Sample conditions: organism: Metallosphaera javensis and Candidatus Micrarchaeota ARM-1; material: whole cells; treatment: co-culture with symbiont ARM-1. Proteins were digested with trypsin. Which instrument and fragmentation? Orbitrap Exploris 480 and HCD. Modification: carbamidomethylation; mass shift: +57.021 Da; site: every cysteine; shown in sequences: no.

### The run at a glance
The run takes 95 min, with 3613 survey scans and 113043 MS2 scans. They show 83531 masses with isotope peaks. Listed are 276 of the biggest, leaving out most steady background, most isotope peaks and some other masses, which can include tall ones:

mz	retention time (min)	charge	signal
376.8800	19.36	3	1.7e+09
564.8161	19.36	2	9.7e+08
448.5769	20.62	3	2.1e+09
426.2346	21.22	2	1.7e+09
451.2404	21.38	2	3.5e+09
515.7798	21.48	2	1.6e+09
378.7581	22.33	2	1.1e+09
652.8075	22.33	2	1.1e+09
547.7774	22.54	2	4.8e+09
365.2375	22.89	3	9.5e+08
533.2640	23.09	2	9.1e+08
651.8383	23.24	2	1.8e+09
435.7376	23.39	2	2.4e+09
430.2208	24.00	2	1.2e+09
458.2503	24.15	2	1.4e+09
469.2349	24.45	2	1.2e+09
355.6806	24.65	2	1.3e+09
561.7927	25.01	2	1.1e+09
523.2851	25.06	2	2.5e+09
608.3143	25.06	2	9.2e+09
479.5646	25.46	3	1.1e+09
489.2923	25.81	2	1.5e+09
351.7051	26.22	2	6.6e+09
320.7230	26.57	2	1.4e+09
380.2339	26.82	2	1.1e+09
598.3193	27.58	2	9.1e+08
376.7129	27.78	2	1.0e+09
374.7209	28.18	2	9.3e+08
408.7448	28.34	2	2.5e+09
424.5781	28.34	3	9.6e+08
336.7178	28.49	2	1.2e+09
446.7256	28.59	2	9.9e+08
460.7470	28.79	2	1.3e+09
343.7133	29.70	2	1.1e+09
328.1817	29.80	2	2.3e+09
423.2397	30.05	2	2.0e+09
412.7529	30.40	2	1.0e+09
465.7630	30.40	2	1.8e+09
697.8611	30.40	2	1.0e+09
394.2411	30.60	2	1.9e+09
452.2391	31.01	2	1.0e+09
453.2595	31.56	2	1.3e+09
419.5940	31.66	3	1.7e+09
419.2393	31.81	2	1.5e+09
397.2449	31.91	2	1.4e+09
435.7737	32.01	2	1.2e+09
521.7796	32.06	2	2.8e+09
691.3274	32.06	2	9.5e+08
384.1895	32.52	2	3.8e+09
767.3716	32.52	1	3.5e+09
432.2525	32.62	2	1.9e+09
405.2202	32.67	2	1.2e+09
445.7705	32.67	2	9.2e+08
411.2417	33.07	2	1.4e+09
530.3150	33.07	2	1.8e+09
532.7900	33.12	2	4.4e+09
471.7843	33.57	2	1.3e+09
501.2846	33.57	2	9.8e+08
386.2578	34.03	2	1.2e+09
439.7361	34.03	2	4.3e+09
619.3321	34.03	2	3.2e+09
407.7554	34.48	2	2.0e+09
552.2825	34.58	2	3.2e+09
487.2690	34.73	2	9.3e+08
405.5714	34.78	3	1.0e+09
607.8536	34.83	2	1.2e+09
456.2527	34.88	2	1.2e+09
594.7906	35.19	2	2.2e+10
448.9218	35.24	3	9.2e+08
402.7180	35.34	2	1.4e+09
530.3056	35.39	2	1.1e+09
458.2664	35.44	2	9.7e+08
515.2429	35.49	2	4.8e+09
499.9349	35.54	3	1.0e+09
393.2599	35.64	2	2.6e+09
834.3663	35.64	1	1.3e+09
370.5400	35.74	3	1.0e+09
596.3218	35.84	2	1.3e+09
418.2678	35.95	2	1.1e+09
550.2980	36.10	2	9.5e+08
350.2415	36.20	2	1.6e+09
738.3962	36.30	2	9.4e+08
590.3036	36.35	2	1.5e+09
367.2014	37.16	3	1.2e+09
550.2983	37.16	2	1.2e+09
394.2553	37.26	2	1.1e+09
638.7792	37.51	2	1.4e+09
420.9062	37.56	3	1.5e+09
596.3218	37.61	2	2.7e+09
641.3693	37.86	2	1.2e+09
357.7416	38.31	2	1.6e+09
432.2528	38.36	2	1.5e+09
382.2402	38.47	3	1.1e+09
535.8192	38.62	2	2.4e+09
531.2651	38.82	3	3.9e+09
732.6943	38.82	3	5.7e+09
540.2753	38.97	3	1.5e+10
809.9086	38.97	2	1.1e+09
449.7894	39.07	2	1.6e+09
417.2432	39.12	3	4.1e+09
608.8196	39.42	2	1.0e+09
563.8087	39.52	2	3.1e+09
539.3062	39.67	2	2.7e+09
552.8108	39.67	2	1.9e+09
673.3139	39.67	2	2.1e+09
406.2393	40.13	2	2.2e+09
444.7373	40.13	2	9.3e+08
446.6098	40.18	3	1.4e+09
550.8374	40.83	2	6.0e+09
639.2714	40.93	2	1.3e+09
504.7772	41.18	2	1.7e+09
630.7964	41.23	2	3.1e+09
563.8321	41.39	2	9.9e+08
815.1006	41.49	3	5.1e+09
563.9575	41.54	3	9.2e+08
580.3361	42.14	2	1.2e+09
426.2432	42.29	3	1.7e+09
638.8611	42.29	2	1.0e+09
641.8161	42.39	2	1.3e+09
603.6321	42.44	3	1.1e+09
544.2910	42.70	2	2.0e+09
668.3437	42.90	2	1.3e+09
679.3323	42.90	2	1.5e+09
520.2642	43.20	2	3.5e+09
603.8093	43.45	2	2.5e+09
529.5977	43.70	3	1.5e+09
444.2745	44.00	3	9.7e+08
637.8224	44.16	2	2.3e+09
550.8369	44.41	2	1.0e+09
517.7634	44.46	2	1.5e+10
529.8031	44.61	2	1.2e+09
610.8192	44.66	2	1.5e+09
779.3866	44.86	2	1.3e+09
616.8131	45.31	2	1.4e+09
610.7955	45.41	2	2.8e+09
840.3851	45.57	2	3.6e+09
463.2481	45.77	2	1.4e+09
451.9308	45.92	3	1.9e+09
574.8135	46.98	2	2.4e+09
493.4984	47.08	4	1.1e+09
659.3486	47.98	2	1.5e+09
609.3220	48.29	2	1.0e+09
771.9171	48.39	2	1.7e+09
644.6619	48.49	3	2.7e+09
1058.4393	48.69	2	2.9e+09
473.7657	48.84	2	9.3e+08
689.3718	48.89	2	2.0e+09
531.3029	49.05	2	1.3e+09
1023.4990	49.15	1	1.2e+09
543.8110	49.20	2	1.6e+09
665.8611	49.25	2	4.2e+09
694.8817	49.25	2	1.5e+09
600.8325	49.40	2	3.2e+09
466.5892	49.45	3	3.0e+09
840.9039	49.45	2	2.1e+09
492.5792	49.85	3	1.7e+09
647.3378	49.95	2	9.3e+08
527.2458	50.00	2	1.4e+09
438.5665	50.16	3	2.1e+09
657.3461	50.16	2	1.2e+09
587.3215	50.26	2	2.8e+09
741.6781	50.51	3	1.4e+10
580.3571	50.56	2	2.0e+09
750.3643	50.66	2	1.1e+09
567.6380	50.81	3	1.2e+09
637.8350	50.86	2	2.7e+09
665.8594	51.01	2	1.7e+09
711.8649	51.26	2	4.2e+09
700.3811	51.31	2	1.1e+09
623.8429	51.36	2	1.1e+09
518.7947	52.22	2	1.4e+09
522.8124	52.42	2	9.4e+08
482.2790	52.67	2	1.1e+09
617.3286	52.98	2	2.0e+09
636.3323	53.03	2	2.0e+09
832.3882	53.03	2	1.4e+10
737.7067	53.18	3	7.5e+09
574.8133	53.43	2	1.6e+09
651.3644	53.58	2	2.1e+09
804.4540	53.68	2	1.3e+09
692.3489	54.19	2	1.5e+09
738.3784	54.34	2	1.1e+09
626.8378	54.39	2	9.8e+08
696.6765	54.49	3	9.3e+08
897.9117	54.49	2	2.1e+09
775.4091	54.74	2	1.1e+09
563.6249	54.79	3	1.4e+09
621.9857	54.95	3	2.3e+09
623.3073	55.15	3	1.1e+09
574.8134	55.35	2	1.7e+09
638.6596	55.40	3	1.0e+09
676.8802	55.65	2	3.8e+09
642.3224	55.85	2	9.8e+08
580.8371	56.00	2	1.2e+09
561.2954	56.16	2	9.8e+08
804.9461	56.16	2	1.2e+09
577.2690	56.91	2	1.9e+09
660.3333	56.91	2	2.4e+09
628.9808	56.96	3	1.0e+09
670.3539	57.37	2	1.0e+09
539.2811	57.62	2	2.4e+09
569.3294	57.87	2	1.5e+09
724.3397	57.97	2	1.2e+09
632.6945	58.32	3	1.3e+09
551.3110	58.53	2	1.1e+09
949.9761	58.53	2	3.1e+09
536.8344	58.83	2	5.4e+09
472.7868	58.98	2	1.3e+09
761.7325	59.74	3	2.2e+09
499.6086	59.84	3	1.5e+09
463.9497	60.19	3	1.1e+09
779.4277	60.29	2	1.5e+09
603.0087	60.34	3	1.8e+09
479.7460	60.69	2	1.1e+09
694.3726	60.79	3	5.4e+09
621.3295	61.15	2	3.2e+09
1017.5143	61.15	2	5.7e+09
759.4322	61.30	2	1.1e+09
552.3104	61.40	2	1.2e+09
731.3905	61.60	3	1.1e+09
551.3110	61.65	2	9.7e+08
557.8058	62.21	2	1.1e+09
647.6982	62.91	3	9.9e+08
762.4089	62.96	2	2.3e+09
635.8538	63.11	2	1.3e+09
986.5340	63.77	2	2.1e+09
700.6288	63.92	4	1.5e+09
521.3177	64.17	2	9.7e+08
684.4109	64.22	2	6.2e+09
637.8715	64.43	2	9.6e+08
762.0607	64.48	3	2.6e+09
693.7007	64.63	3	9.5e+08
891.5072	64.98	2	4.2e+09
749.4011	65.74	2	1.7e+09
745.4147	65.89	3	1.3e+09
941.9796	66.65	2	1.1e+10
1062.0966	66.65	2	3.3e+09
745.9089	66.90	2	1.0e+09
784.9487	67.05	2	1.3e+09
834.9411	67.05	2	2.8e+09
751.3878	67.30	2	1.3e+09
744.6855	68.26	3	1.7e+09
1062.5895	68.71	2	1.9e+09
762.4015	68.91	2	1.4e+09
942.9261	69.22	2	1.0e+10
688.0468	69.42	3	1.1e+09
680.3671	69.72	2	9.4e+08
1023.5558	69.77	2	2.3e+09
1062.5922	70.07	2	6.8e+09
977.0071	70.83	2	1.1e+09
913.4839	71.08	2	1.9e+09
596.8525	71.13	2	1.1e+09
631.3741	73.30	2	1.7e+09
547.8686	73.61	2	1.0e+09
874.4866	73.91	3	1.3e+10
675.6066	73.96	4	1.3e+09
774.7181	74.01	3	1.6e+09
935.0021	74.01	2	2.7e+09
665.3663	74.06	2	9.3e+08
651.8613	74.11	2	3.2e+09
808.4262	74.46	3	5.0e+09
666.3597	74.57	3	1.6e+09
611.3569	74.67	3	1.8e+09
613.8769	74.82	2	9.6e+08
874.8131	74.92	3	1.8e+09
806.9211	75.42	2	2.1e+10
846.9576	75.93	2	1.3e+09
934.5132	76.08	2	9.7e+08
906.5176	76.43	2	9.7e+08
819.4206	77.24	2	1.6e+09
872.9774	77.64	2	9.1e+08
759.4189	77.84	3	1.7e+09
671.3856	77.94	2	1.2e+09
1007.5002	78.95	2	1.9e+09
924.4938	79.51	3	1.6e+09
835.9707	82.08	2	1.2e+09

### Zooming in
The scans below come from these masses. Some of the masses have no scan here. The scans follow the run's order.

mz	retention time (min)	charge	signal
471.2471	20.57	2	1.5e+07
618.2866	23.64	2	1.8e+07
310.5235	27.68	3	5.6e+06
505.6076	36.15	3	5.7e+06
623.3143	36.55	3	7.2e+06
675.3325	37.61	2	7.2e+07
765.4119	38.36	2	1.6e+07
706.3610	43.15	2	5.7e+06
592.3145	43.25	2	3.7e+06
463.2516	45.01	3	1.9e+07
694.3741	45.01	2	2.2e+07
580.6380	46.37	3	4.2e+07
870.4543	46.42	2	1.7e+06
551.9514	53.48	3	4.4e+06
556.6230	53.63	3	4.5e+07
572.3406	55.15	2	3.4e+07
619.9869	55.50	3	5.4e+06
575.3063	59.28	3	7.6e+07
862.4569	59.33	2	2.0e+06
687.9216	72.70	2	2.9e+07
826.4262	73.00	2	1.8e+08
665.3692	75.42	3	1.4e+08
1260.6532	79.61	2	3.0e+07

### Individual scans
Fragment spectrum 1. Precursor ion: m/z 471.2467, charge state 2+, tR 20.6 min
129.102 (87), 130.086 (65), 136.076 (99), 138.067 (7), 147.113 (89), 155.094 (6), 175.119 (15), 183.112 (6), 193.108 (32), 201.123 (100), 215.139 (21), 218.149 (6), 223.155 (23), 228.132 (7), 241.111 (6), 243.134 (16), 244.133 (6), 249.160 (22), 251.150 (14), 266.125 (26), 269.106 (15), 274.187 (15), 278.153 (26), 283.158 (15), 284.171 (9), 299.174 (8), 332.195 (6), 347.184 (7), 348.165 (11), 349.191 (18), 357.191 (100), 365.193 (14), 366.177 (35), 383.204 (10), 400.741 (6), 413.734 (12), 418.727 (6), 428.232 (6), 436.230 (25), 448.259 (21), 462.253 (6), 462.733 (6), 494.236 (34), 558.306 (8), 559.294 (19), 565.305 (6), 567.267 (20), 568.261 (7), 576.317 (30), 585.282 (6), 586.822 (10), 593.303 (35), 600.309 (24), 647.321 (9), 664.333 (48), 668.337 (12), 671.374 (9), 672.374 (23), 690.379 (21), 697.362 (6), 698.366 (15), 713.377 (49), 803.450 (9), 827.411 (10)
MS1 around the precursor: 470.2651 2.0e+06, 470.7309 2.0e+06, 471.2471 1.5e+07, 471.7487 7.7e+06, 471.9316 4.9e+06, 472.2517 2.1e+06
ID: DIHQVAMK
How sure: very strong, 99%
What each peak is:
| m/z | ion |
|---|---|
| 129.102 | y1-18 |
| 130.086 | y1-17 |
| 147.113 | y1 |
| 201.123 | a2 |
| 223.155 | int(IH-28) |
| 228.132 | int(QV) |
| 251.150 | int(IH) |
| 266.125 | int(HQ) |
| 278.153 | y2 |
| 299.174 | int(QVA) |
| 348.165 | b3-18 |
| 349.191 | y3 |
| 357.191 | y6^2 |
| 365.193 | int(HQV) |
| 366.177 | b3 |
| 413.734 | y7^2 |
| 436.230 | int(HQVA) |
| 448.259 | y4 |
| 462.733 | p-17^2 |
| 494.236 | b4 |
| 559.294 | y5-17 |
| 576.317 | y5 |
| 593.303 | b5 |
| 713.377 | y6 |

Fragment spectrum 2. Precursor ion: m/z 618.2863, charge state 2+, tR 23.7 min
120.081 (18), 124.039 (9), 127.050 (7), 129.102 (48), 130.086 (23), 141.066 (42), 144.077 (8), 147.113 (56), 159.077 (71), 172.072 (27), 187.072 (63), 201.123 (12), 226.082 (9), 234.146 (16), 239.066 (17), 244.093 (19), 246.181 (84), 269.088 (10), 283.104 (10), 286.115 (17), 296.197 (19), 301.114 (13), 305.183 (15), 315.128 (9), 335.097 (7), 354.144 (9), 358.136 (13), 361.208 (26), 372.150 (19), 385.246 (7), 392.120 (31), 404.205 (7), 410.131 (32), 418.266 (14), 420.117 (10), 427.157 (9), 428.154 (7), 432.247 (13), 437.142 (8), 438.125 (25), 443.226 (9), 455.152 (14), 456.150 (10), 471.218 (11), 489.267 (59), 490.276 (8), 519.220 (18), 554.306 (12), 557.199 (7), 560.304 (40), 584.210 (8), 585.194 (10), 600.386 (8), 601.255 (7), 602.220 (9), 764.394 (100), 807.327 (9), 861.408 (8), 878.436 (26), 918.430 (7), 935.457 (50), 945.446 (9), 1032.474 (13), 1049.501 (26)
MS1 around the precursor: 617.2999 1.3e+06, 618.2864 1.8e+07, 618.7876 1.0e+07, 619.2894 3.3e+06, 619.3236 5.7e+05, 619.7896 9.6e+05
ID: GENGNFGAGADVK
How sure: very strong, 99%
What each peak is:
| m/z | ion |
|---|---|
| 120.081 | imm F |
| 129.102 | y1-18 |
| 130.086 | y1-17 |
| 144.077 | int(NG-28) |
| 147.113 | y1 |
| 159.077 | a2 |
| 172.072 | int(NG) |
| 187.072 | b2 |
| 226.082 | int(EN-18) |
| 244.093 | int(EN) |
| 246.181 | y2 |
| 283.104 | b3-18 |
| 286.115 | int(NGN) |
| 301.114 | b3 |
| 315.128 | int(AGAD) |
| 358.136 | b4 |
| 361.208 | y3 |
| 432.247 | y4 |
| 455.152 | b5-17 |
| 489.267 | y5 |
| 560.304 | y6 |
| 602.220 | b6-17 |
| 764.394 | y8 |
| 861.408 | y9-17 |
| 878.436 | y9 |
| 918.430 | y10-17 |
| 935.457 | y10 |
| 1032.474 | y11-17 |
| 1049.501 | y11 |

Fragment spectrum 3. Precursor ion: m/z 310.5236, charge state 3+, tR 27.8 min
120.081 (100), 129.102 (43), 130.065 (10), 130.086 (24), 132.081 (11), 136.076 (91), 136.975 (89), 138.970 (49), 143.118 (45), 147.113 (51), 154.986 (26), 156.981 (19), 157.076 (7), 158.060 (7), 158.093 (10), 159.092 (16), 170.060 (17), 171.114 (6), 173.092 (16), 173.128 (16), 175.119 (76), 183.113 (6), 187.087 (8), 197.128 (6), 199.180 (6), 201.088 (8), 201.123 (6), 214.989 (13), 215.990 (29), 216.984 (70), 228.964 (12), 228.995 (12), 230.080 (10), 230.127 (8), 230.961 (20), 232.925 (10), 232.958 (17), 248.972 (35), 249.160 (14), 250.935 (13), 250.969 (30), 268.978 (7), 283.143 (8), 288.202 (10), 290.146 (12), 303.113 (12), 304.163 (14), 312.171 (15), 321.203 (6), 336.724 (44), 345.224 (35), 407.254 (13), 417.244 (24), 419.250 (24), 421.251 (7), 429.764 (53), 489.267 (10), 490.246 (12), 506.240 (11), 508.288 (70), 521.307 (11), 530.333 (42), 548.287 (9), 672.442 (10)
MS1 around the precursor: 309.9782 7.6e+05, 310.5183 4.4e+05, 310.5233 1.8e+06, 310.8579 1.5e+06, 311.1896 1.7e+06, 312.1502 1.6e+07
ID: AWK[Methyl]IIER
How sure: strong, 90%
What each peak is:
| m/z | ion |
|---|---|
| 158.093 | y1-17 |
| 159.092 | imm W |
| 175.119 | y1 |
| 230.127 | a2 |
| 304.163 | y2 |
| 336.724 | y5^2 |
| 417.244 | y3 |
| 421.251 | y6-17^2 |
| 429.764 | y6^2 |
| 530.333 | y4 |
| 672.442 | y5 |

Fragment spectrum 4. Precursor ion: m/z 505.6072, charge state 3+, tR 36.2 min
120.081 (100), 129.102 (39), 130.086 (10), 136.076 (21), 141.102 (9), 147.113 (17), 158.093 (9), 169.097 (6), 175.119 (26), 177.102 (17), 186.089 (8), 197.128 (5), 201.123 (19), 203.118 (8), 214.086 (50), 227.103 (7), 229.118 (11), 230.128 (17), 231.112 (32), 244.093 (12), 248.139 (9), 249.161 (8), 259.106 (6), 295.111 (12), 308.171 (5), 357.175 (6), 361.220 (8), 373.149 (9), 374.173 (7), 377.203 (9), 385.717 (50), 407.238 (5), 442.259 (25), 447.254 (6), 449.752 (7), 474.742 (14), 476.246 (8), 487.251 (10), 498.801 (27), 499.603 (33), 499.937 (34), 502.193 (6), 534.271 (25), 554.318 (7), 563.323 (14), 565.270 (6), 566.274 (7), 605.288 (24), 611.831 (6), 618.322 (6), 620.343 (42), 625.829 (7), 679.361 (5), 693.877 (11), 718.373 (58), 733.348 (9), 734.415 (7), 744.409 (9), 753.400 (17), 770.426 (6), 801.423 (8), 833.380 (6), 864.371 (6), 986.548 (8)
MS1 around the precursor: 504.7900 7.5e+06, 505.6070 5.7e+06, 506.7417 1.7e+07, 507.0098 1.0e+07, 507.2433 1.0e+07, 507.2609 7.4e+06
ID: QFNELIPNRVER
How sure: very strong, 99%
What each peak is:
| m/z | ion |
|---|---|
| 120.081 | imm F |
| 158.093 | y1-17 |
| 175.119 | y1 |
| 201.123 | int(VE-28) |
| 229.118 | int(VE) |
| 244.093 | int(NE) |
| 248.139 | a2 |
| 259.106 | b2-17 |
| 357.175 | int(NEL) |
| 373.149 | b3-17 |
| 377.203 | y6-17^2 |
| 385.717 | y6^2 |
| 442.259 | y7^2 |
| 498.801 | y8^2 |
| 499.603 | p-18^3 |
| 499.937 | p-18^3 13C |
| 502.193 | b4-17 |
| 554.318 | y9-18^2 |
| 563.323 | y9^2 |
| 611.831 | y10-17^2 |
| 620.343 | y10^2 |
| 693.877 | y11^2 |
| 753.400 | y6-17 |
| 770.426 | y6 |

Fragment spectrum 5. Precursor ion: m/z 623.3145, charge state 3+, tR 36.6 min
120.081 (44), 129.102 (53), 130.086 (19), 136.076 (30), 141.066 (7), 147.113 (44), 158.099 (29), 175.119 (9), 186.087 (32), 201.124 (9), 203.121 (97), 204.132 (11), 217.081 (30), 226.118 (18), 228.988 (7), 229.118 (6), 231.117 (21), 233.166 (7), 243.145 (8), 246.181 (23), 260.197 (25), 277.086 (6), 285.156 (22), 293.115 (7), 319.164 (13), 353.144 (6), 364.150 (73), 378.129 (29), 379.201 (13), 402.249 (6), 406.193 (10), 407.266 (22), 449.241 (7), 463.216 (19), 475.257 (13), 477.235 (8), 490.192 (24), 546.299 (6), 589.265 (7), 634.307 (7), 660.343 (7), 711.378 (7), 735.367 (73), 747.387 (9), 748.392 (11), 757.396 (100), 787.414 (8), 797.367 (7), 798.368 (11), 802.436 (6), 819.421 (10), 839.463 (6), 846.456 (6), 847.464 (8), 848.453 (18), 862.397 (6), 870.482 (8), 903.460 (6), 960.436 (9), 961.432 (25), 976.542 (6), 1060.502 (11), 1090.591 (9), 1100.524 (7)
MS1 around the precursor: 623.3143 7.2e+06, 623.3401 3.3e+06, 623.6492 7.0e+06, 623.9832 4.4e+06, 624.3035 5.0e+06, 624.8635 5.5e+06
ID: MVEM[Oxidation]TGINKLPYNDVK
How sure: very strong, 99%
What each peak is:
| m/z | ion |
|---|---|
| 129.102 | y1-18 |
| 130.086 | y1-17 |
| 136.076 | imm Y |
| 147.113 | y1 |
| 203.121 | a2 |
| 231.117 | b2 |
| 246.181 | y2 |
| 285.156 | int(GIN) |
| 475.257 | y4 |
| 490.192 | int(PYND) |
| 589.265 | int(PYNDV) |
| 735.367 | y6 |
| 787.414 | y14-64^2 |
| 819.421 | y14^2 |
| 848.453 | y7 |
| 976.542 | y8 |
| 1090.591 | y9 |

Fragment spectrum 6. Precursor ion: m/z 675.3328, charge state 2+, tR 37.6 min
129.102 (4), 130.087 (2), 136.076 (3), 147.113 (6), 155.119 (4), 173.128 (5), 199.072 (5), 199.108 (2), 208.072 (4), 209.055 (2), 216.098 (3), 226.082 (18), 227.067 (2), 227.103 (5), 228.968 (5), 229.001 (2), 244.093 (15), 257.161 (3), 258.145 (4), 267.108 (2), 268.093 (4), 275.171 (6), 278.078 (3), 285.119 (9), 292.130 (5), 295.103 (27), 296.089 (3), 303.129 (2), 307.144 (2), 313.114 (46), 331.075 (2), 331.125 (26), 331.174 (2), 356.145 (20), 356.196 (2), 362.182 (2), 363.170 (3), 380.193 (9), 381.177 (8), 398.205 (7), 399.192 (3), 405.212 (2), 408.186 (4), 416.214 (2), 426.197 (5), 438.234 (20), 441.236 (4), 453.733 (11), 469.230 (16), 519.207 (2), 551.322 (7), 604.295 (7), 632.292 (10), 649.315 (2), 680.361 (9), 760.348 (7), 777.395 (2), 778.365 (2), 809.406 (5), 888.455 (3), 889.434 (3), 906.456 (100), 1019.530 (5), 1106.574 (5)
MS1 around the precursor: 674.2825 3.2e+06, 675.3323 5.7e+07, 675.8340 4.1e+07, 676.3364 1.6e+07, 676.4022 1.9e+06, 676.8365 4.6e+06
ID: unknown

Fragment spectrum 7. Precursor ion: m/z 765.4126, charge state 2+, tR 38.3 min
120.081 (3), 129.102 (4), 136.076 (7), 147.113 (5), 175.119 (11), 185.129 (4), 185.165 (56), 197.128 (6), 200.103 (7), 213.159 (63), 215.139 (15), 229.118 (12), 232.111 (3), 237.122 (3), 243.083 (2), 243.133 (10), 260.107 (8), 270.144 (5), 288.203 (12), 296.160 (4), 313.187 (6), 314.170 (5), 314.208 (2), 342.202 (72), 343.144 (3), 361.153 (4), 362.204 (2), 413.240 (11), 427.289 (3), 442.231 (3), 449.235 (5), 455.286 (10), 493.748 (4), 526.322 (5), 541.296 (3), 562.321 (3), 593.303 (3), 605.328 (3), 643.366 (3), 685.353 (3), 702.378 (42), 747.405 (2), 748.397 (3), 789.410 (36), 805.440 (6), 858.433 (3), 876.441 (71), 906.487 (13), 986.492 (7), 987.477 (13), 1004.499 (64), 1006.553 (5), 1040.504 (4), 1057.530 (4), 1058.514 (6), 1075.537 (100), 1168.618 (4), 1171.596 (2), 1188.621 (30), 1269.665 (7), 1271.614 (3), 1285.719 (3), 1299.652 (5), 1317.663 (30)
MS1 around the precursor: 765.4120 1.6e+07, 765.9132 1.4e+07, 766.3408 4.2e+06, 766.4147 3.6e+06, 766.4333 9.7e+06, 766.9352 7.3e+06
ID: IVEIAQSSPSTEIR
How sure: very strong, 99%
What each peak is:
| m/z | ion |
|---|---|
| 175.119 | y1 |
| 185.129 | int(IA) |
| 185.165 | a2 |
| 200.103 | int(AQ) |
| 213.159 | b2 |
| 215.139 | int(EI-28) |
| 229.118 | int(VE) |
| 243.133 | int(EI) |
| 288.203 | y2 |
| 296.160 | int(EIA-18) |
| 313.187 | int(IAQ) |
| 314.170 | int(EIA) |
| 314.208 | a3 |
| 342.202 | b3 |
| 413.240 | int(VEIA) |
| 427.289 | a4 |
| 442.231 | int(EIAQ) |
| 455.286 | b4 |
| 493.748 | y9-18^2 |
| 526.322 | b5 |
| 605.328 | y5 |
| 685.353 | y6-17 |
| 702.378 | y6 |
| 789.410 | y7 |
| 858.433 | y8-18 |
| 876.441 | y8 |
| 986.492 | y9-18 |
| 987.477 | y9-17 |
| 1004.499 | y9 |
| 1057.530 | y10-18 |
| 1058.514 | y10-17 |
| 1075.537 | y10 |
| 1171.596 | y11-17 |
| 1188.621 | y11 |
| 1299.652 | y12-18 |
| 1317.663 | y12 |

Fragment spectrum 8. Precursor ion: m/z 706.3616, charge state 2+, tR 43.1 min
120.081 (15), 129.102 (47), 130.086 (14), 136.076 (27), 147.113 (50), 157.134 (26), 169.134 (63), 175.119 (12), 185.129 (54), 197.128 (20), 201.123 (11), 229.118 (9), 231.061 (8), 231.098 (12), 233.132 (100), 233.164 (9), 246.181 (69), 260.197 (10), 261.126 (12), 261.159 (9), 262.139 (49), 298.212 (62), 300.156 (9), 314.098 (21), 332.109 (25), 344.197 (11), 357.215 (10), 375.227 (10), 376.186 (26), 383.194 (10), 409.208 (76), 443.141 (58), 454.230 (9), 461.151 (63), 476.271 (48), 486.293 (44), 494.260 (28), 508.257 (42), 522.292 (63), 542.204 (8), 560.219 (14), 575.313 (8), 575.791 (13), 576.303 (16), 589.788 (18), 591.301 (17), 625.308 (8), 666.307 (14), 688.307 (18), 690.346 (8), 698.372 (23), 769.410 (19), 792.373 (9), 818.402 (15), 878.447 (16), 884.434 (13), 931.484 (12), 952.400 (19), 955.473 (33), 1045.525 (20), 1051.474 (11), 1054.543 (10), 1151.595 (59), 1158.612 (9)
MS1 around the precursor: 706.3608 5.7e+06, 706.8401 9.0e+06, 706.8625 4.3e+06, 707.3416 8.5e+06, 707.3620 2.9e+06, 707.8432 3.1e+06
ID: M[Oxidation]IPVADAPDPELK
How sure: very strong, 99%
What each peak is:
| m/z | ion |
|---|---|
| 129.102 | y1-18 |
| 130.086 | y1-17 |
| 147.113 | y1 |
| 197.128 | b2-64 |
| 233.132 | a2 |
| 260.197 | y2 |
| 261.126 | b2 |
| 383.194 | int(PVAD) |
| 454.230 | int(PVADA) |
| 486.293 | y4 |
| 576.303 | y11^2 |
| 625.308 | b6-18 |
| 698.372 | y6 |
| 769.410 | y7 |
| 884.434 | y8 |
| 955.473 | y9 |
| 1054.543 | y10 |
| 1151.595 | y11 |

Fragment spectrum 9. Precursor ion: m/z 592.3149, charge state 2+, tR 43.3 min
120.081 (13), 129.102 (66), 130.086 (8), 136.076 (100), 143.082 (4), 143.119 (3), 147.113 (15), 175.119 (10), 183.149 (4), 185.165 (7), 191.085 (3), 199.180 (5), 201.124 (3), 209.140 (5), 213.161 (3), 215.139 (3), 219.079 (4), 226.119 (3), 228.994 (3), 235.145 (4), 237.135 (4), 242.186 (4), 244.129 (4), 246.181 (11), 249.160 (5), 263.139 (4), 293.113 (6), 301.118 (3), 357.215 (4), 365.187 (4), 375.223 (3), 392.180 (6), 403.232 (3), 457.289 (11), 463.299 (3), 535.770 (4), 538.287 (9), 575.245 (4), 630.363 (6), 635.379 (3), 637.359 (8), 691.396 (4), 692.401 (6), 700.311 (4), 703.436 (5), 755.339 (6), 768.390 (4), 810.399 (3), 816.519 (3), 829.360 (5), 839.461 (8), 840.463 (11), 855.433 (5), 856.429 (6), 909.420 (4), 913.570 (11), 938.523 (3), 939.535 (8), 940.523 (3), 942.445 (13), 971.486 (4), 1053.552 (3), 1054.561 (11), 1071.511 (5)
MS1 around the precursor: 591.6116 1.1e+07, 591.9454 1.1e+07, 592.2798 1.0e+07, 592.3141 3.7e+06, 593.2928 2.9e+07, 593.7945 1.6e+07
ID: LKLEGFMMSK
How sure: strong, 90%
What each peak is:
| m/z | ion |
|---|---|
| 120.081 | imm F |
| 129.102 | y1-18 |
| 130.086 | y1-17 |
| 147.113 | y1 |
| 242.186 | b2 |
| 365.187 | y3 |
| 535.770 | y9^2 |
| 700.311 | y6 |
| 829.360 | y7 |
| 942.445 | y8 |
Likely interfering peptide: KYDQGYYSMVYEVK [z=3] - y2 246.181, y3 375.223, y4 538.287, y5 637.359, b6 755.339, y7 855.433

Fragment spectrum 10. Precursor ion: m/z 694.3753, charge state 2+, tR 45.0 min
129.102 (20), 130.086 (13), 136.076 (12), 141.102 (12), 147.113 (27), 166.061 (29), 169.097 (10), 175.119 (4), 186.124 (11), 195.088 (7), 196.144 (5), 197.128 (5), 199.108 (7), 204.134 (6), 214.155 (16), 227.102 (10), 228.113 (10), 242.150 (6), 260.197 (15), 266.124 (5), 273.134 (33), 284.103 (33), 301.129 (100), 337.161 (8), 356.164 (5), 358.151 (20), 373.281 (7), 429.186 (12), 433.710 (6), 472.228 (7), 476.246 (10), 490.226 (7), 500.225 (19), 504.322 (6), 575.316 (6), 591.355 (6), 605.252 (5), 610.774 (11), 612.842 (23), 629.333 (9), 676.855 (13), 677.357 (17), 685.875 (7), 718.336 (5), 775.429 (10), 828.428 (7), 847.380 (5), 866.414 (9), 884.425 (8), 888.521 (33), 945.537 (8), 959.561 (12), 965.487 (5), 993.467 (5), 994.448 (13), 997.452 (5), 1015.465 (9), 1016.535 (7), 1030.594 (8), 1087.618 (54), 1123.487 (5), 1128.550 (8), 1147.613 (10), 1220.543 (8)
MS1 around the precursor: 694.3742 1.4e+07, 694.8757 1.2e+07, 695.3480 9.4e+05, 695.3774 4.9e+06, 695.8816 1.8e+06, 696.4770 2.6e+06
ID: YHGAAPSLSMLIK
How sure: very strong, 99%
What each peak is:
| m/z | ion |
|---|---|
| 129.102 | y1-18 |
| 130.086 | y1-17 |
| 136.076 | imm Y |
| 141.102 | int(AP-28) |
| 147.113 | y1 |
| 169.097 | int(AP) |
| 195.088 | int(HG) |
| 260.197 | y2 |
| 266.124 | int(HGA) |
| 273.134 | a2 |
| 301.129 | b2 |
| 337.161 | int(HGAA) |
| 358.151 | b3 |
| 373.281 | y3 |
| 429.186 | b4 |
| 433.710 | b9-18^2 |
| 472.228 | a5 |
| 500.225 | b5 |
| 504.322 | y4 |
| 591.355 | y5 |
| 612.842 | y12^2 |
| 629.333 | int(PSLSML) |
| 866.414 | b9-18 |
| 884.425 | b9 |
| 888.521 | y8 |
| 959.561 | y9 |
| 997.452 | b10-18 |
| 1015.465 | b10 |
| 1030.594 | y10 |
| 1087.618 | y11 |
| 1128.550 | b11 |

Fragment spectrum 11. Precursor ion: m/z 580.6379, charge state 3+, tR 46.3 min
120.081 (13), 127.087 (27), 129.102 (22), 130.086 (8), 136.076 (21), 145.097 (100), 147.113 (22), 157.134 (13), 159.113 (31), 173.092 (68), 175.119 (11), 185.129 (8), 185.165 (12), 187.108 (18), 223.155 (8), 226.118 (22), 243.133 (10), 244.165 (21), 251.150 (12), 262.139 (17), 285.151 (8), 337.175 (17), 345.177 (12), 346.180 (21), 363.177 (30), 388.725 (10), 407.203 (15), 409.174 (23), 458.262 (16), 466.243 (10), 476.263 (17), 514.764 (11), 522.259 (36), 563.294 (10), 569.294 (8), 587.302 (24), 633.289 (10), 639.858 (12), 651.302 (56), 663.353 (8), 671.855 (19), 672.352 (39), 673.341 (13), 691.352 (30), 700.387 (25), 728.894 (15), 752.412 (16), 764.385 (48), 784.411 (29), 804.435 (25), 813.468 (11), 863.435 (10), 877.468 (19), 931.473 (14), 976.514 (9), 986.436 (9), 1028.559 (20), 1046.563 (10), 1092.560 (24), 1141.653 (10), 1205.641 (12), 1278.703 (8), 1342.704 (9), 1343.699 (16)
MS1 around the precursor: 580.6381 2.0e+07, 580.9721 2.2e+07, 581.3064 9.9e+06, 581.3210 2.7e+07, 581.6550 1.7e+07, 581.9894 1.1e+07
ID: ATPQHLSQLLELM[Oxidation]DK
How sure: very strong, 99%
What each peak is:
| m/z | ion |
|---|---|
| 129.102 | y1-18 |
| 130.086 | y1-17 |
| 145.097 | a2 |
| 147.113 | y1 |
| 173.092 | b2 |
| 223.155 | int(HL-28) |
| 226.118 | int(PQ) |
| 243.133 | int(LE) |
| 251.150 | int(HL) |
| 262.139 | y2 |
| 345.177 | y3-64 |
| 363.177 | int(PQH) |
| 409.174 | y3 |
| 458.262 | y4-64 |
| 466.243 | int(QHLS) |
| 476.263 | int(PQHL) |
| 522.259 | y4 |
| 563.294 | int(PQHLS) |
| 587.302 | y5-64 |
| 633.289 | y5-18 |
| 639.858 | y11-64^2 |
| 651.302 | y5 |
| 671.855 | y11^2 |
| 691.352 | int(PQHLSQ) |
| 700.387 | y6-64 |
| 752.412 | y13-64^2 |
| 764.385 | y6 |
| 784.411 | y13^2 |
| 813.468 | y7-64 |
| 863.435 | b8 |
| 877.468 | y7 |
| 976.514 | b9 |
| 1028.559 | y9-64 |
| 1092.560 | y9 |
| 1141.653 | y10-64 |
| 1205.641 | y10 |
| 1278.703 | y11-64 |
| 1342.704 | y11 |

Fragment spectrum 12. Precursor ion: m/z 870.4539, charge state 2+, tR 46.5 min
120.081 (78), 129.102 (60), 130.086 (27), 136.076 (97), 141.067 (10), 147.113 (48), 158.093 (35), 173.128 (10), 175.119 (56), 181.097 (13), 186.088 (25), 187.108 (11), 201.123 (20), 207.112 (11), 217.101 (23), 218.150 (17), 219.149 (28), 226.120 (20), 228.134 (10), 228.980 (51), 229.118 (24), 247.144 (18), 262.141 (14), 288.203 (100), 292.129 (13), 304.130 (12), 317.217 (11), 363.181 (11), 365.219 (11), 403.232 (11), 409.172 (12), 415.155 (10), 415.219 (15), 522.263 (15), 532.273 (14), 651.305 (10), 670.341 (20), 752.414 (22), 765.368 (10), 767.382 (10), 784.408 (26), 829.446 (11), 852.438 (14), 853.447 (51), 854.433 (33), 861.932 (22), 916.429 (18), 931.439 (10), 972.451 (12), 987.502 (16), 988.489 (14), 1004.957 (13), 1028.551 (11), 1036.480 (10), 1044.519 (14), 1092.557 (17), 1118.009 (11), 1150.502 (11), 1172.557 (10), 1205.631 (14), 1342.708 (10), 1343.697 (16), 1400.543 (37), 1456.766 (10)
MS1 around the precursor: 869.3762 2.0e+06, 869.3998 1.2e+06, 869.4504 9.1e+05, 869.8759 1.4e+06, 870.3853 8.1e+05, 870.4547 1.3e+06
The same neutral mass as scan 11, in a different charge state and at about the same time. Shared peaks include scan 11's y2, y3, y4, y5, y9, y10, y11 and y13^2.
ID: ATPQHLSQLLELM[Oxidation]DK
How sure: very strong, 99%
What each peak is:
| m/z | ion |
|---|---|
| 129.102 | y1-18 |
| 130.086 | y1-17 |
| 147.113 | y1 |
| 262.141 | y2 |
| 409.172 | y3 |
| 522.263 | y4 |
| 651.305 | y5 |
| 752.414 | y13-64^2 |
| 784.408 | y13^2 |
| 861.932 | p-17^2 |
| 987.502 | y8-18 |
| 988.489 | y8-17 |
| 1092.557 | y9 |
| 1205.631 | y10 |
| 1342.708 | y11 |

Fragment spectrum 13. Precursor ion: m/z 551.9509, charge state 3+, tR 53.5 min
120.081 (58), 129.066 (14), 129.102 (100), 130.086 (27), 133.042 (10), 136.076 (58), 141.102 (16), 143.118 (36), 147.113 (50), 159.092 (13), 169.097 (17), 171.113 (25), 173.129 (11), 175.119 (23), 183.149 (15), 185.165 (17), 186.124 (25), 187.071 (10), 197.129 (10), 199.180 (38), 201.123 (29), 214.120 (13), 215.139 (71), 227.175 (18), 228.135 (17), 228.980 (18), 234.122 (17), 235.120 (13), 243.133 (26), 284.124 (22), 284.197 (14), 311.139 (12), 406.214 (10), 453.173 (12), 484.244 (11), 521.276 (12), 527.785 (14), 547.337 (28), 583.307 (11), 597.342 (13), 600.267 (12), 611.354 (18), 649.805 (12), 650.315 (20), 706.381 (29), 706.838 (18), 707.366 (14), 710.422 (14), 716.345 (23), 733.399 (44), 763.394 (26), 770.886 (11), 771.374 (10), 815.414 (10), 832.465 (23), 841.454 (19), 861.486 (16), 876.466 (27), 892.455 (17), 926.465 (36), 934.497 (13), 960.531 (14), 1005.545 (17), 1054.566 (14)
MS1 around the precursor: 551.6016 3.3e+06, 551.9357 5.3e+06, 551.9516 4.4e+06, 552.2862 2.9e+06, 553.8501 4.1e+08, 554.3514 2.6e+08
ID: LEEDIKYLESMGVK
How sure: very strong, 99%
What each peak is:
| m/z | ion |
|---|---|
| 129.102 | y1-18 |
| 130.086 | y1-17 |
| 136.076 | imm Y |
| 147.113 | y1 |
| 215.139 | a2 |
| 243.133 | b2 |
| 521.276 | y5 |
| 527.785 | y9^2 |
| 650.315 | y6 |
| 763.394 | y7 |
| 770.886 | y13^2 |
| 926.465 | y8 |
| 1054.566 | y9 |

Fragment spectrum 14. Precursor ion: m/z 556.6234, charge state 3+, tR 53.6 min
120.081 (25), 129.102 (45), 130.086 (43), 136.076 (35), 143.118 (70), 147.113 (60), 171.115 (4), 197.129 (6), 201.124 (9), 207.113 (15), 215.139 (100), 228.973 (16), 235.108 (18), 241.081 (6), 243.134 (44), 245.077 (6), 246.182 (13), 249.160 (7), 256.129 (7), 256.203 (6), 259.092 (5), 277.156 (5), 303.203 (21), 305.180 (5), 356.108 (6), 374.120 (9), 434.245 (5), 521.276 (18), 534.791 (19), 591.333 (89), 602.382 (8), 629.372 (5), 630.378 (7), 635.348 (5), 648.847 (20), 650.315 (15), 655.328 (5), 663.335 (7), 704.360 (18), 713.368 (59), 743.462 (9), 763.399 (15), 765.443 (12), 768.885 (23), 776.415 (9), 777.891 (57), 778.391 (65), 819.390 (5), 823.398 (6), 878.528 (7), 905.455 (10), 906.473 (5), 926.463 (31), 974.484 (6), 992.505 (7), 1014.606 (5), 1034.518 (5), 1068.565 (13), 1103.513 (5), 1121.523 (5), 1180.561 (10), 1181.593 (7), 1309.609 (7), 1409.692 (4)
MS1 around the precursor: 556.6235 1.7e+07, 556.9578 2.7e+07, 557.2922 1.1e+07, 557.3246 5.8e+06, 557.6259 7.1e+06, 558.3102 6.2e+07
Compared with scan 13, this peptide measures about 14.02 Da heavier. The peaks in common include scan 13's b2, y1, y5, y6, y7 and y8. Moved by the same mass, divided by the ion's charge: that scan's y9 to 1068.565, y9^2 to 534.791, y13^2 to 777.891.
ID: LEEDIK[Methyl]YLESMGVK
How sure: strong, 90%
What each peak is:
| m/z | ion |
|---|---|
| 129.102 | y1-18 |
| 130.086 | y1-17 |
| 136.076 | imm Y |
| 147.113 | y1 |
| 215.139 | a2 |
| 241.081 | int(EE-18) |
| 243.134 | b2 |
| 245.077 | int(ED) |
| 246.182 | y2 |
| 249.160 | int(YL-28) |
| 256.203 | int(IK[Methyl]) |
| 259.092 | int(EE) |
| 277.156 | int(YL) |
| 303.203 | y3 |
| 356.108 | int(EED-18) |
| 374.120 | int(EED) |
| 434.245 | y4 |
| 521.276 | y5 |
| 534.791 | y9^2 |
| 591.333 | y10^2 |
| 648.847 | y11^2 |
| 650.315 | y6 |
| 704.360 | y12-18^2 |
| 713.368 | y12^2 |
| 763.399 | y7 |
| 768.885 | y13-18^2 |
| 777.891 | y13^2 |
| 778.391 | y13^2 13C |
| 905.455 | b7 |
| 926.463 | y8 |
| 1068.565 | y9 |

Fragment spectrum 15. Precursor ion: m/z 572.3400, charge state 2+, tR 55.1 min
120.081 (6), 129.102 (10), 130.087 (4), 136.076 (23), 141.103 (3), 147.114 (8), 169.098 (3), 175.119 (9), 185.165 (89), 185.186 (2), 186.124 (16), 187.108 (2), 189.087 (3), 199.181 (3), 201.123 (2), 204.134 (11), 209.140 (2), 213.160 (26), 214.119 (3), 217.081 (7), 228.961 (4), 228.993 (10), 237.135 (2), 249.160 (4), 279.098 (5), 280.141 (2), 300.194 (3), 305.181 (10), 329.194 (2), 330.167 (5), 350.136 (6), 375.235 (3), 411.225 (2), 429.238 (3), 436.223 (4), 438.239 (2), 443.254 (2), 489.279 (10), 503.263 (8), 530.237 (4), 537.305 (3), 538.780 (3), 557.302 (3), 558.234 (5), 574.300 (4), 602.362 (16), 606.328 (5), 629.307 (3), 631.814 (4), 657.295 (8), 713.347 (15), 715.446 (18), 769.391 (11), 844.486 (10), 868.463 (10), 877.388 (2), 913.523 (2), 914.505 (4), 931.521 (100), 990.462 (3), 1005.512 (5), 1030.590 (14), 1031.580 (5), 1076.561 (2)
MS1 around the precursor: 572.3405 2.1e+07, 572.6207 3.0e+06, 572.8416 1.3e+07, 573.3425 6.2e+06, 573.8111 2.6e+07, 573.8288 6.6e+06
ID: IVSEILNSIR
How sure: very strong, 99%
What each peak is:
| m/z | ion |
|---|---|
| 169.098 | int(VS-18) |
| 175.119 | y1 |
| 185.165 | a2 |
| 187.108 | int(VS) |
| 189.087 | int(SE-28) |
| 201.123 | int(SI) |
| 213.160 | b2 |
| 217.081 | int(SE) |
| 300.194 | b3 |
| 330.167 | int(SEI) |
| 375.235 | y3 |
| 411.225 | b4-18 |
| 429.238 | b4 |
| 489.279 | y4 |
| 602.362 | y5 |
| 715.446 | y6 |
| 844.486 | y7 |
| 931.521 | y8 |
| 1030.590 | y9 |

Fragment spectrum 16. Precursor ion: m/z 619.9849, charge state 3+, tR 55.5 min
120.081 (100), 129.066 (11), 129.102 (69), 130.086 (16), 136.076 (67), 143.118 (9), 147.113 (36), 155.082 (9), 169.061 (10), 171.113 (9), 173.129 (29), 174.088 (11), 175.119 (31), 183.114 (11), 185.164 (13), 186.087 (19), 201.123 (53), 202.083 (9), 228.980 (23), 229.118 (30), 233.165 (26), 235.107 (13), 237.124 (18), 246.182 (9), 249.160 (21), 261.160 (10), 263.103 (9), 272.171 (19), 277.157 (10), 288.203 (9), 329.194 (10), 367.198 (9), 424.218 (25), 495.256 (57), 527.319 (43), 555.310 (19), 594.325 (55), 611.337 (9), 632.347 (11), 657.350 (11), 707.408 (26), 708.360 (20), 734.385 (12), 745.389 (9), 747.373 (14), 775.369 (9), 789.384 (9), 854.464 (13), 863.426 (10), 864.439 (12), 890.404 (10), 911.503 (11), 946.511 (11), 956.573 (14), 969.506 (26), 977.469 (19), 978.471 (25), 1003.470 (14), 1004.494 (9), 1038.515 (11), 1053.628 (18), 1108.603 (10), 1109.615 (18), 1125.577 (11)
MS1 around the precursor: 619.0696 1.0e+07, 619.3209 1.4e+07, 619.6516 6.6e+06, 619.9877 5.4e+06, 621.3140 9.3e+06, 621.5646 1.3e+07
ID: IDVKEM[Oxidation]GVDFLVAGGYK as its M+1 isotope
How sure: very strong, 99%
What each peak is:
| m/z | ion |
|---|---|
| 120.081 | imm F |
| 129.066 | int(AG) |
| 129.102 | y1-18 |
| 130.086 | y1-17 |
| 136.076 | imm Y |
| 143.118 | int(VA-28) |
| 147.113 | y1 |
| 171.113 | int(VA) |
| 186.087 | int(AGG) |
| 201.123 | a2 |
| 229.118 | b2 |
| 233.165 | int(FL-28) |
| 235.107 | int(DF-28) |
| 261.160 | int(FL) |
| 263.103 | int(DF) |
| 367.198 | y3 |
| 424.218 | y4 |
| 495.256 | y5 |
| 594.325 | y6 |
| 707.408 | y7 |
| 708.360 | b13-18^2 |
| 789.384 | b7 |
| 863.426 | y16-18^2 |
| 969.506 | y9 |
| 1003.470 | b9 |

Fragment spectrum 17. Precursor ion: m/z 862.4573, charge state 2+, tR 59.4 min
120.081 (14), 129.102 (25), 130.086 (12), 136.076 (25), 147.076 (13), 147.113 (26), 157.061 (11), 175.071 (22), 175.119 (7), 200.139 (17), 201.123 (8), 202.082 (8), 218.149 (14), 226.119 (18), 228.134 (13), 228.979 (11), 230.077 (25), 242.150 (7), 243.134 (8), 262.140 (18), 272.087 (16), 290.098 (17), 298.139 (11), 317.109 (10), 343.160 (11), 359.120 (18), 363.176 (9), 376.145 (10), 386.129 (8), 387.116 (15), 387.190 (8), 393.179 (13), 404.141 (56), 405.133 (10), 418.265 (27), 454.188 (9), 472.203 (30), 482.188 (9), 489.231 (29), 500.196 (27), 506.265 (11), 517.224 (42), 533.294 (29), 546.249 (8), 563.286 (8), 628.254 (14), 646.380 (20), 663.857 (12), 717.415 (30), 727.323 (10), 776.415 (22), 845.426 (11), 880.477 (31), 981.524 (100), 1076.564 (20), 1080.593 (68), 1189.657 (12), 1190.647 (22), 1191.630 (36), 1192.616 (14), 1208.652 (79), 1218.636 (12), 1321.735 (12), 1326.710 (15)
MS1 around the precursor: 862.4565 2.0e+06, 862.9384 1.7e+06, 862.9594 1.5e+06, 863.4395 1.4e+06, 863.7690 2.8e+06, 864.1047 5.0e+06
Against scan 11, the neutral mass is about 15.99 Da lighter. Recurring here: that scan's y1 and y2. Moved by the same mass: scan 11's y3 to 393.179, y4 to 506.265, y9 to 1076.564, y10 to 1189.657, y11 to 1326.710.
ID: ATPQHLSQLLELMDK
How sure: very strong, 99%
What each peak is:
| m/z | ion |
|---|---|
| 129.102 | y1-18 |
| 130.086 | y1-17 |
| 147.113 | y1 |
| 242.150 | a3 |
| 262.140 | y2 |
| 393.179 | y3 |
| 506.265 | y4 |
| 663.857 | y11^2 |
| 776.415 | y13^2 |
| 845.426 | b8-18 |
| 1076.564 | y9 |
| 1189.657 | y10 |
| 1190.647 | a11 |
| 1218.636 | b11 |
| 1326.710 | y11 |

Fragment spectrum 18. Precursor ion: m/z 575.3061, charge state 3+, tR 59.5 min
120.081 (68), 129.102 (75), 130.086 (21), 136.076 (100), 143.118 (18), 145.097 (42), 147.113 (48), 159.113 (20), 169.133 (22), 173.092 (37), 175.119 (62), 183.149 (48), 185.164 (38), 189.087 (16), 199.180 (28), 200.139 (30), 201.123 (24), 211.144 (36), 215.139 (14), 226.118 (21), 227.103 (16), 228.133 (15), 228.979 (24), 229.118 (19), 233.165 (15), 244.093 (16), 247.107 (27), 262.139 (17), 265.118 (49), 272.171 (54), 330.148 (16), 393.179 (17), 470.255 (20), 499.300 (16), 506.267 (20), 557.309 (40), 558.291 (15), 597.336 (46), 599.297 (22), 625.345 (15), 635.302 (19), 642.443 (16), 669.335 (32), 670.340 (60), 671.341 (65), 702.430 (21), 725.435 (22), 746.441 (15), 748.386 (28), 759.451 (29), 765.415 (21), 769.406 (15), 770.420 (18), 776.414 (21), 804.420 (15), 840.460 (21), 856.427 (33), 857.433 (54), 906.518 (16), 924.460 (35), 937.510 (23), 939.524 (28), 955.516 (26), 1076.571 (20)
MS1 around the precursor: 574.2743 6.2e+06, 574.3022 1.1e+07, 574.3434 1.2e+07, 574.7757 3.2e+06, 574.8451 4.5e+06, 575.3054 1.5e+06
Same neutral mass as scan 17, in a different charge state and at about the same time. Shared peaks include scan 17's y1, y2, y3, y4, y9 and y13^2.
ID: ATPQHLSQLLELMDK
How sure: very strong, 99%
What each peak is:
| m/z | ion |
|---|---|
| 129.102 | y1-18 |
| 130.086 | y1-17 |
| 145.097 | a2 |
| 147.113 | y1 |
| 173.092 | b2 |
| 262.139 | y2 |
| 393.179 | y3 |
| 506.267 | y4 |
| 635.302 | y5 |
| 748.386 | y6 |
| 776.414 | y13^2 |
| 1076.571 | y9 |

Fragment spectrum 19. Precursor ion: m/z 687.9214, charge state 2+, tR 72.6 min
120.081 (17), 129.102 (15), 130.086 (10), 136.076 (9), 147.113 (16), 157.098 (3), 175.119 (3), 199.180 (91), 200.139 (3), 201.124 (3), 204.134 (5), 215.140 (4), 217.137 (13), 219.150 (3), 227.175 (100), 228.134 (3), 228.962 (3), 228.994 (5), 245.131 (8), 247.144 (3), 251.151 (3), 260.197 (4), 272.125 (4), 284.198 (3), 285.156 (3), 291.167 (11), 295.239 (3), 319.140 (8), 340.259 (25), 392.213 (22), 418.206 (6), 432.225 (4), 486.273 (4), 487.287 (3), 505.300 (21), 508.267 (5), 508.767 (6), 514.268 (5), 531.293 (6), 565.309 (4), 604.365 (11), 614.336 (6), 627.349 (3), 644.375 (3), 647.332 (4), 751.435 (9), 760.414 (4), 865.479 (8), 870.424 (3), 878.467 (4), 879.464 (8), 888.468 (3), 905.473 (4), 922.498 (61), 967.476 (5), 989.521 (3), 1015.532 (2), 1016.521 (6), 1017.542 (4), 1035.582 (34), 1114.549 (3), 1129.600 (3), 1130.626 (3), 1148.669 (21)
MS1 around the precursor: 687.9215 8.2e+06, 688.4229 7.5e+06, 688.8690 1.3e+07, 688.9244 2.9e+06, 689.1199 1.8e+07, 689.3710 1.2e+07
ID: LLLIGNFVLTSGK
How sure: very strong, 99%
What each peak is:
| m/z | ion |
|---|---|
| 120.081 | imm F |
| 129.102 | y1-18 |
| 130.086 | y1-17 |
| 147.113 | y1 |
| 199.180 | a2 |
| 204.134 | y2 |
| 215.140 | int(LT) |
| 219.150 | int(FV-28) |
| 227.175 | b2 |
| 247.144 | int(FV) |
| 284.198 | int(LIG) |
| 285.156 | int(IGN) |
| 291.167 | y3 |
| 319.140 | int(GNF) |
| 340.259 | b3 |
| 392.213 | y4 |
| 418.206 | int(GNFV) |
| 432.225 | int(IGNF) |
| 487.287 | y5-18 |
| 505.300 | y5 |
| 604.365 | y6 |
| 751.435 | y7 |
| 865.479 | y8 |
| 905.473 | y9-17 |
| 922.498 | y9 |
| 1035.582 | y10 |
| 1148.669 | y11 |

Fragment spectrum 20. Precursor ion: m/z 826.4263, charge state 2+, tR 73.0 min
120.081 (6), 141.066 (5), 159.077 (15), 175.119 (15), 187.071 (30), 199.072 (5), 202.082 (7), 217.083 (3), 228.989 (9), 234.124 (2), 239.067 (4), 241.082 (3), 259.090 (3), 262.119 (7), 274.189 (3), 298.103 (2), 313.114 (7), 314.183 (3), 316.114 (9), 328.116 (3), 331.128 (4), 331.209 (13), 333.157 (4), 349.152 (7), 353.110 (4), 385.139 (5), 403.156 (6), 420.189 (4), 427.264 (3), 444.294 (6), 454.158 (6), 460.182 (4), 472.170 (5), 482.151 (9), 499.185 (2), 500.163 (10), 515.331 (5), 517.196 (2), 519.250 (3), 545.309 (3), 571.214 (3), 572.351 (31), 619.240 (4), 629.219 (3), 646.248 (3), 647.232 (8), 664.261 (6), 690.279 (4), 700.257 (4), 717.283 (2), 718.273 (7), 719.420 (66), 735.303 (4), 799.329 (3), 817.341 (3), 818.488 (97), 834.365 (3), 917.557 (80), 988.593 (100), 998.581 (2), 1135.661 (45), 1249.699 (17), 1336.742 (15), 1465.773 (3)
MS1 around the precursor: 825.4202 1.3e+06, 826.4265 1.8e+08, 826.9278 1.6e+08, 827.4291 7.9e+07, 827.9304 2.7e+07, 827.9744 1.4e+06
ID: GEESNFAVVFGAIGVR
How sure: very strong, 99%
What each peak is:
| m/z | ion |
|---|---|
| 120.081 | imm F |
| 159.077 | a2 |
| 175.119 | y1 |
| 187.071 | b2 |
| 199.072 | int(ES-18) |
| 202.082 | int(SN) |
| 217.083 | int(ES) |
| 234.124 | int(NF-28) |
| 241.082 | int(EE-18) |
| 259.090 | int(EE) |
| 262.119 | int(NF) |
| 274.189 | y2 |
| 298.103 | b3-18 |
| 314.183 | y3-17 |
| 316.114 | b3 |
| 331.209 | y3 |
| 333.157 | int(NFA) |
| 349.152 | int(SNF) |
| 385.139 | b4-18 |
| 420.189 | int(SNFA) |
| 427.264 | y4-17 |
| 444.294 | y4 |
| 500.163 | b5-17 |
| 515.331 | y5 |
| 572.351 | y6 |
| 646.248 | b6-18 |
| 647.232 | b6-17 |
| 664.261 | b6 |
| 717.283 | b7-18 |
| 718.273 | b7-17 |
| 719.420 | y7 |
| 817.341 | b8-17 |
| 818.488 | y8 |
| 834.365 | b8 |
| 917.557 | y9 |
| 988.593 | y10 |
| 1135.661 | y11 |
| 1249.699 | y12 |
| 1336.742 | y13 |
| 1465.773 | y14 |

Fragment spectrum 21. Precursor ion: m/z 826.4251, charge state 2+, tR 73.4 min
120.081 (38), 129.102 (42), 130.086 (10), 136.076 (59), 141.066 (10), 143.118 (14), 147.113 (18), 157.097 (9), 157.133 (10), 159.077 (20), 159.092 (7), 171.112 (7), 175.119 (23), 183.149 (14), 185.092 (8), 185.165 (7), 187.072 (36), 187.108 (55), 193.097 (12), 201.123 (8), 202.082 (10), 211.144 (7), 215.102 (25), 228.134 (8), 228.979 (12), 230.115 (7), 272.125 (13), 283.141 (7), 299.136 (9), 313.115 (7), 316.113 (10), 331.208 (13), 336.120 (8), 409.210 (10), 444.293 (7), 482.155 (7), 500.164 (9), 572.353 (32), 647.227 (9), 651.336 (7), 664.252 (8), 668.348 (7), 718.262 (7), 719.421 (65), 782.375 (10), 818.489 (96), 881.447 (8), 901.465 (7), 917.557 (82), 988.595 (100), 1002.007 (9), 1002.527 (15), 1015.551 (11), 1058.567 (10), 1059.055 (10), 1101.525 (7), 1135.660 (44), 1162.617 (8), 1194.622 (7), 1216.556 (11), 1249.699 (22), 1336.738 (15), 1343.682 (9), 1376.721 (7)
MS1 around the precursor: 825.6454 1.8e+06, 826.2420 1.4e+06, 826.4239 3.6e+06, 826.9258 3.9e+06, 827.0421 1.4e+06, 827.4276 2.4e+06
The same precursor as scan 20 and at about the same time. Shared peaks include scan 20's y6, y7, y8, y9, y10, y11, y12 and y13.
ID: GEESNFAVVFGAIGVR
How sure: very strong, 99%
What each peak is:
| m/z | ion |
|---|---|
| 120.081 | imm F |
| 129.102 | int(GV-28) |
| 143.118 | int(AV-28) |
| 157.097 | int(GV) |
| 159.077 | a2 |
| 171.112 | int(AV) |
| 175.119 | y1 |
| 187.072 | b2 |
| 202.082 | int(SN) |
| 316.113 | b3 |
| 331.208 | y3 |
| 444.293 | y4 |
| 500.164 | b5-17 |
| 572.353 | y6 |
| 647.227 | b6-17 |
| 664.252 | b6 |
| 718.262 | b7-17 |
| 719.421 | y7 |
| 818.489 | y8 |
| 917.557 | y9 |
| 988.595 | y10 |
| 1135.660 | y11 |
| 1249.699 | y12 |
| 1336.738 | y13 |

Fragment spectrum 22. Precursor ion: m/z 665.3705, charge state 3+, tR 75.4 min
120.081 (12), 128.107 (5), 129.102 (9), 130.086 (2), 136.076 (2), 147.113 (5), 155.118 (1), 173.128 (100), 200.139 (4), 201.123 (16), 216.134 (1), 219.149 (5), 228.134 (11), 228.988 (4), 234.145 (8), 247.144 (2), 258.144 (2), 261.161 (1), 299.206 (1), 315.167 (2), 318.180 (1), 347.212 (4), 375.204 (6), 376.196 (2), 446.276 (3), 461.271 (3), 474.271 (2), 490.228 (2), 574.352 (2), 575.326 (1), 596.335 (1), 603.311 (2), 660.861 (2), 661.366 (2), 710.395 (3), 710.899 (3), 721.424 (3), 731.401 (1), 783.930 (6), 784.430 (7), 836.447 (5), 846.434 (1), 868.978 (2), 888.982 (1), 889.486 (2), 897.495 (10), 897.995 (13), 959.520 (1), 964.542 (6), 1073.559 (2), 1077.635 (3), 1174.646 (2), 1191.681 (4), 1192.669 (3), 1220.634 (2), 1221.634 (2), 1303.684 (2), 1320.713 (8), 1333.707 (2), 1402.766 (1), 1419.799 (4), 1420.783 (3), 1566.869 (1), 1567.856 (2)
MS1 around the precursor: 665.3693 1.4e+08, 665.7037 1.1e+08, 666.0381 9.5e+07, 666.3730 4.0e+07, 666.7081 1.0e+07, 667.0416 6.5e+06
ID: TVGGIFVENLKDFLNLSK
How sure: very strong, 99%
What each peak is:
| m/z | ion |
|---|---|
| 120.081 | imm F |
| 129.102 | y1-18 |
| 130.086 | y1-17 |
| 147.113 | y1 |
| 173.128 | a2 |
| 200.139 | int(NL-28) |
| 201.123 | b2 |
| 216.134 | y2-18 |
| 219.149 | int(FV-28) |
| 228.134 | int(NL) |
| 234.145 | y2 |
| 247.144 | int(FV) |
| 258.144 | b3 |
| 261.161 | int(IF) |
| 315.167 | b4 |
| 318.180 | int(GIF) |
| 375.204 | int(FLN) |
| 461.271 | y4 |
| 474.271 | y8-17^2 |
| 490.228 | int(FVEN) |
| 574.352 | y5 |
| 575.326 | b6 |
| 596.335 | y10^2 |
| 660.861 | y11^2 |
| 661.366 | y11^2 13C |
| 710.395 | y12^2 |
| 710.899 | y12^2 13C |
| 721.424 | y6 |
| 783.930 | y13^2 |
| 784.430 | y13^2 13C |
| 836.447 | y7 |
| 868.978 | y15^2 |
| 888.982 | y16-17^2 |
| 889.486 | y16-17^2 13C |
| 897.495 | y16^2 |
| 897.995 | y16^2 13C |
| 964.542 | y8 |
| 1077.635 | y9 |
| 1174.646 | y10-17 |
| 1191.681 | y10 |
| 1303.684 | y11-17 |
| 1320.713 | y11 |
| 1402.766 | y12-17 |
| 1419.799 | y12 |
| 1566.869 | y13 |

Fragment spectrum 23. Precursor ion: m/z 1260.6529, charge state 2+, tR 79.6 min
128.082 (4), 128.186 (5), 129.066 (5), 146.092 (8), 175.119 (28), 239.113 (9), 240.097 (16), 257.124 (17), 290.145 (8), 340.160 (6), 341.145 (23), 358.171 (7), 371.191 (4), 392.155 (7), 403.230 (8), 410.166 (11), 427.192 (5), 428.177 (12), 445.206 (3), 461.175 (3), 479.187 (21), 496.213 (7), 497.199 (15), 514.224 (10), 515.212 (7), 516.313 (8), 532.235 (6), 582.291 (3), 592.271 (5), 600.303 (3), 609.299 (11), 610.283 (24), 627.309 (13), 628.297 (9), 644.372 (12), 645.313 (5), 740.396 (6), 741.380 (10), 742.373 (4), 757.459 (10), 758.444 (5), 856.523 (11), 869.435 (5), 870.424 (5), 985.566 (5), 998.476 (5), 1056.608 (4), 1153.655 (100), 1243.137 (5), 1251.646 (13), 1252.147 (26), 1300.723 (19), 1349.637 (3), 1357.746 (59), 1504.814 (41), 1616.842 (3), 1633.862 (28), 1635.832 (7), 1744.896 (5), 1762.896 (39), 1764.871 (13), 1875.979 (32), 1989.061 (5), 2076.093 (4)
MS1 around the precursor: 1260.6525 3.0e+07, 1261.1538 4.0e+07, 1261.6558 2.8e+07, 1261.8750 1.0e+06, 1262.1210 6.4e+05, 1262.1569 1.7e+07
ID: none found

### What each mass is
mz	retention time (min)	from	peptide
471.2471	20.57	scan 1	DIHQVAMK
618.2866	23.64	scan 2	GENGNFGAGADVK
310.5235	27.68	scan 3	AWK[Methyl]IIER
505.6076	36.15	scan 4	QFNELIPNRVER
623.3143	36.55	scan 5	MVEM[Oxidation]TGINKLPYNDVK
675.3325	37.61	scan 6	unlabelled
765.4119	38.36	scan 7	IVEIAQSSPSTEIR
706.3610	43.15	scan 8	M[Oxidation]IPVADAPDPELK
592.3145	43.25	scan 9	LKLEGFMMSK
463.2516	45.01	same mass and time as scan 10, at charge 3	YHGAAPSLSMLIK
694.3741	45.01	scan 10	YHGAAPSLSMLIK
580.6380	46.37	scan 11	ATPQHLSQLLELM[Oxidation]DK
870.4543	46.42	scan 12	ATPQHLSQLLELM[Oxidation]DK
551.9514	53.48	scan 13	LEEDIKYLESMGVK
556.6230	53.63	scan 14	LEEDIK[Methyl]YLESMGVK
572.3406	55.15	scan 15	IVSEILNSIR
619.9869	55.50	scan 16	IDVKEM[Oxidation]GVDFLVAGGYK as its M+1 isotope
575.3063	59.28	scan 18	ATPQHLSQLLELMDK
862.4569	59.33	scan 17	ATPQHLSQLLELMDK
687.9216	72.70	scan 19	LLLIGNFVLTSGK
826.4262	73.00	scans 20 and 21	GEESNFAVVFGAIGVR
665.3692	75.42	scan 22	TVGGIFVENLKDFLNLSK
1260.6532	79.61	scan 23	unlabelled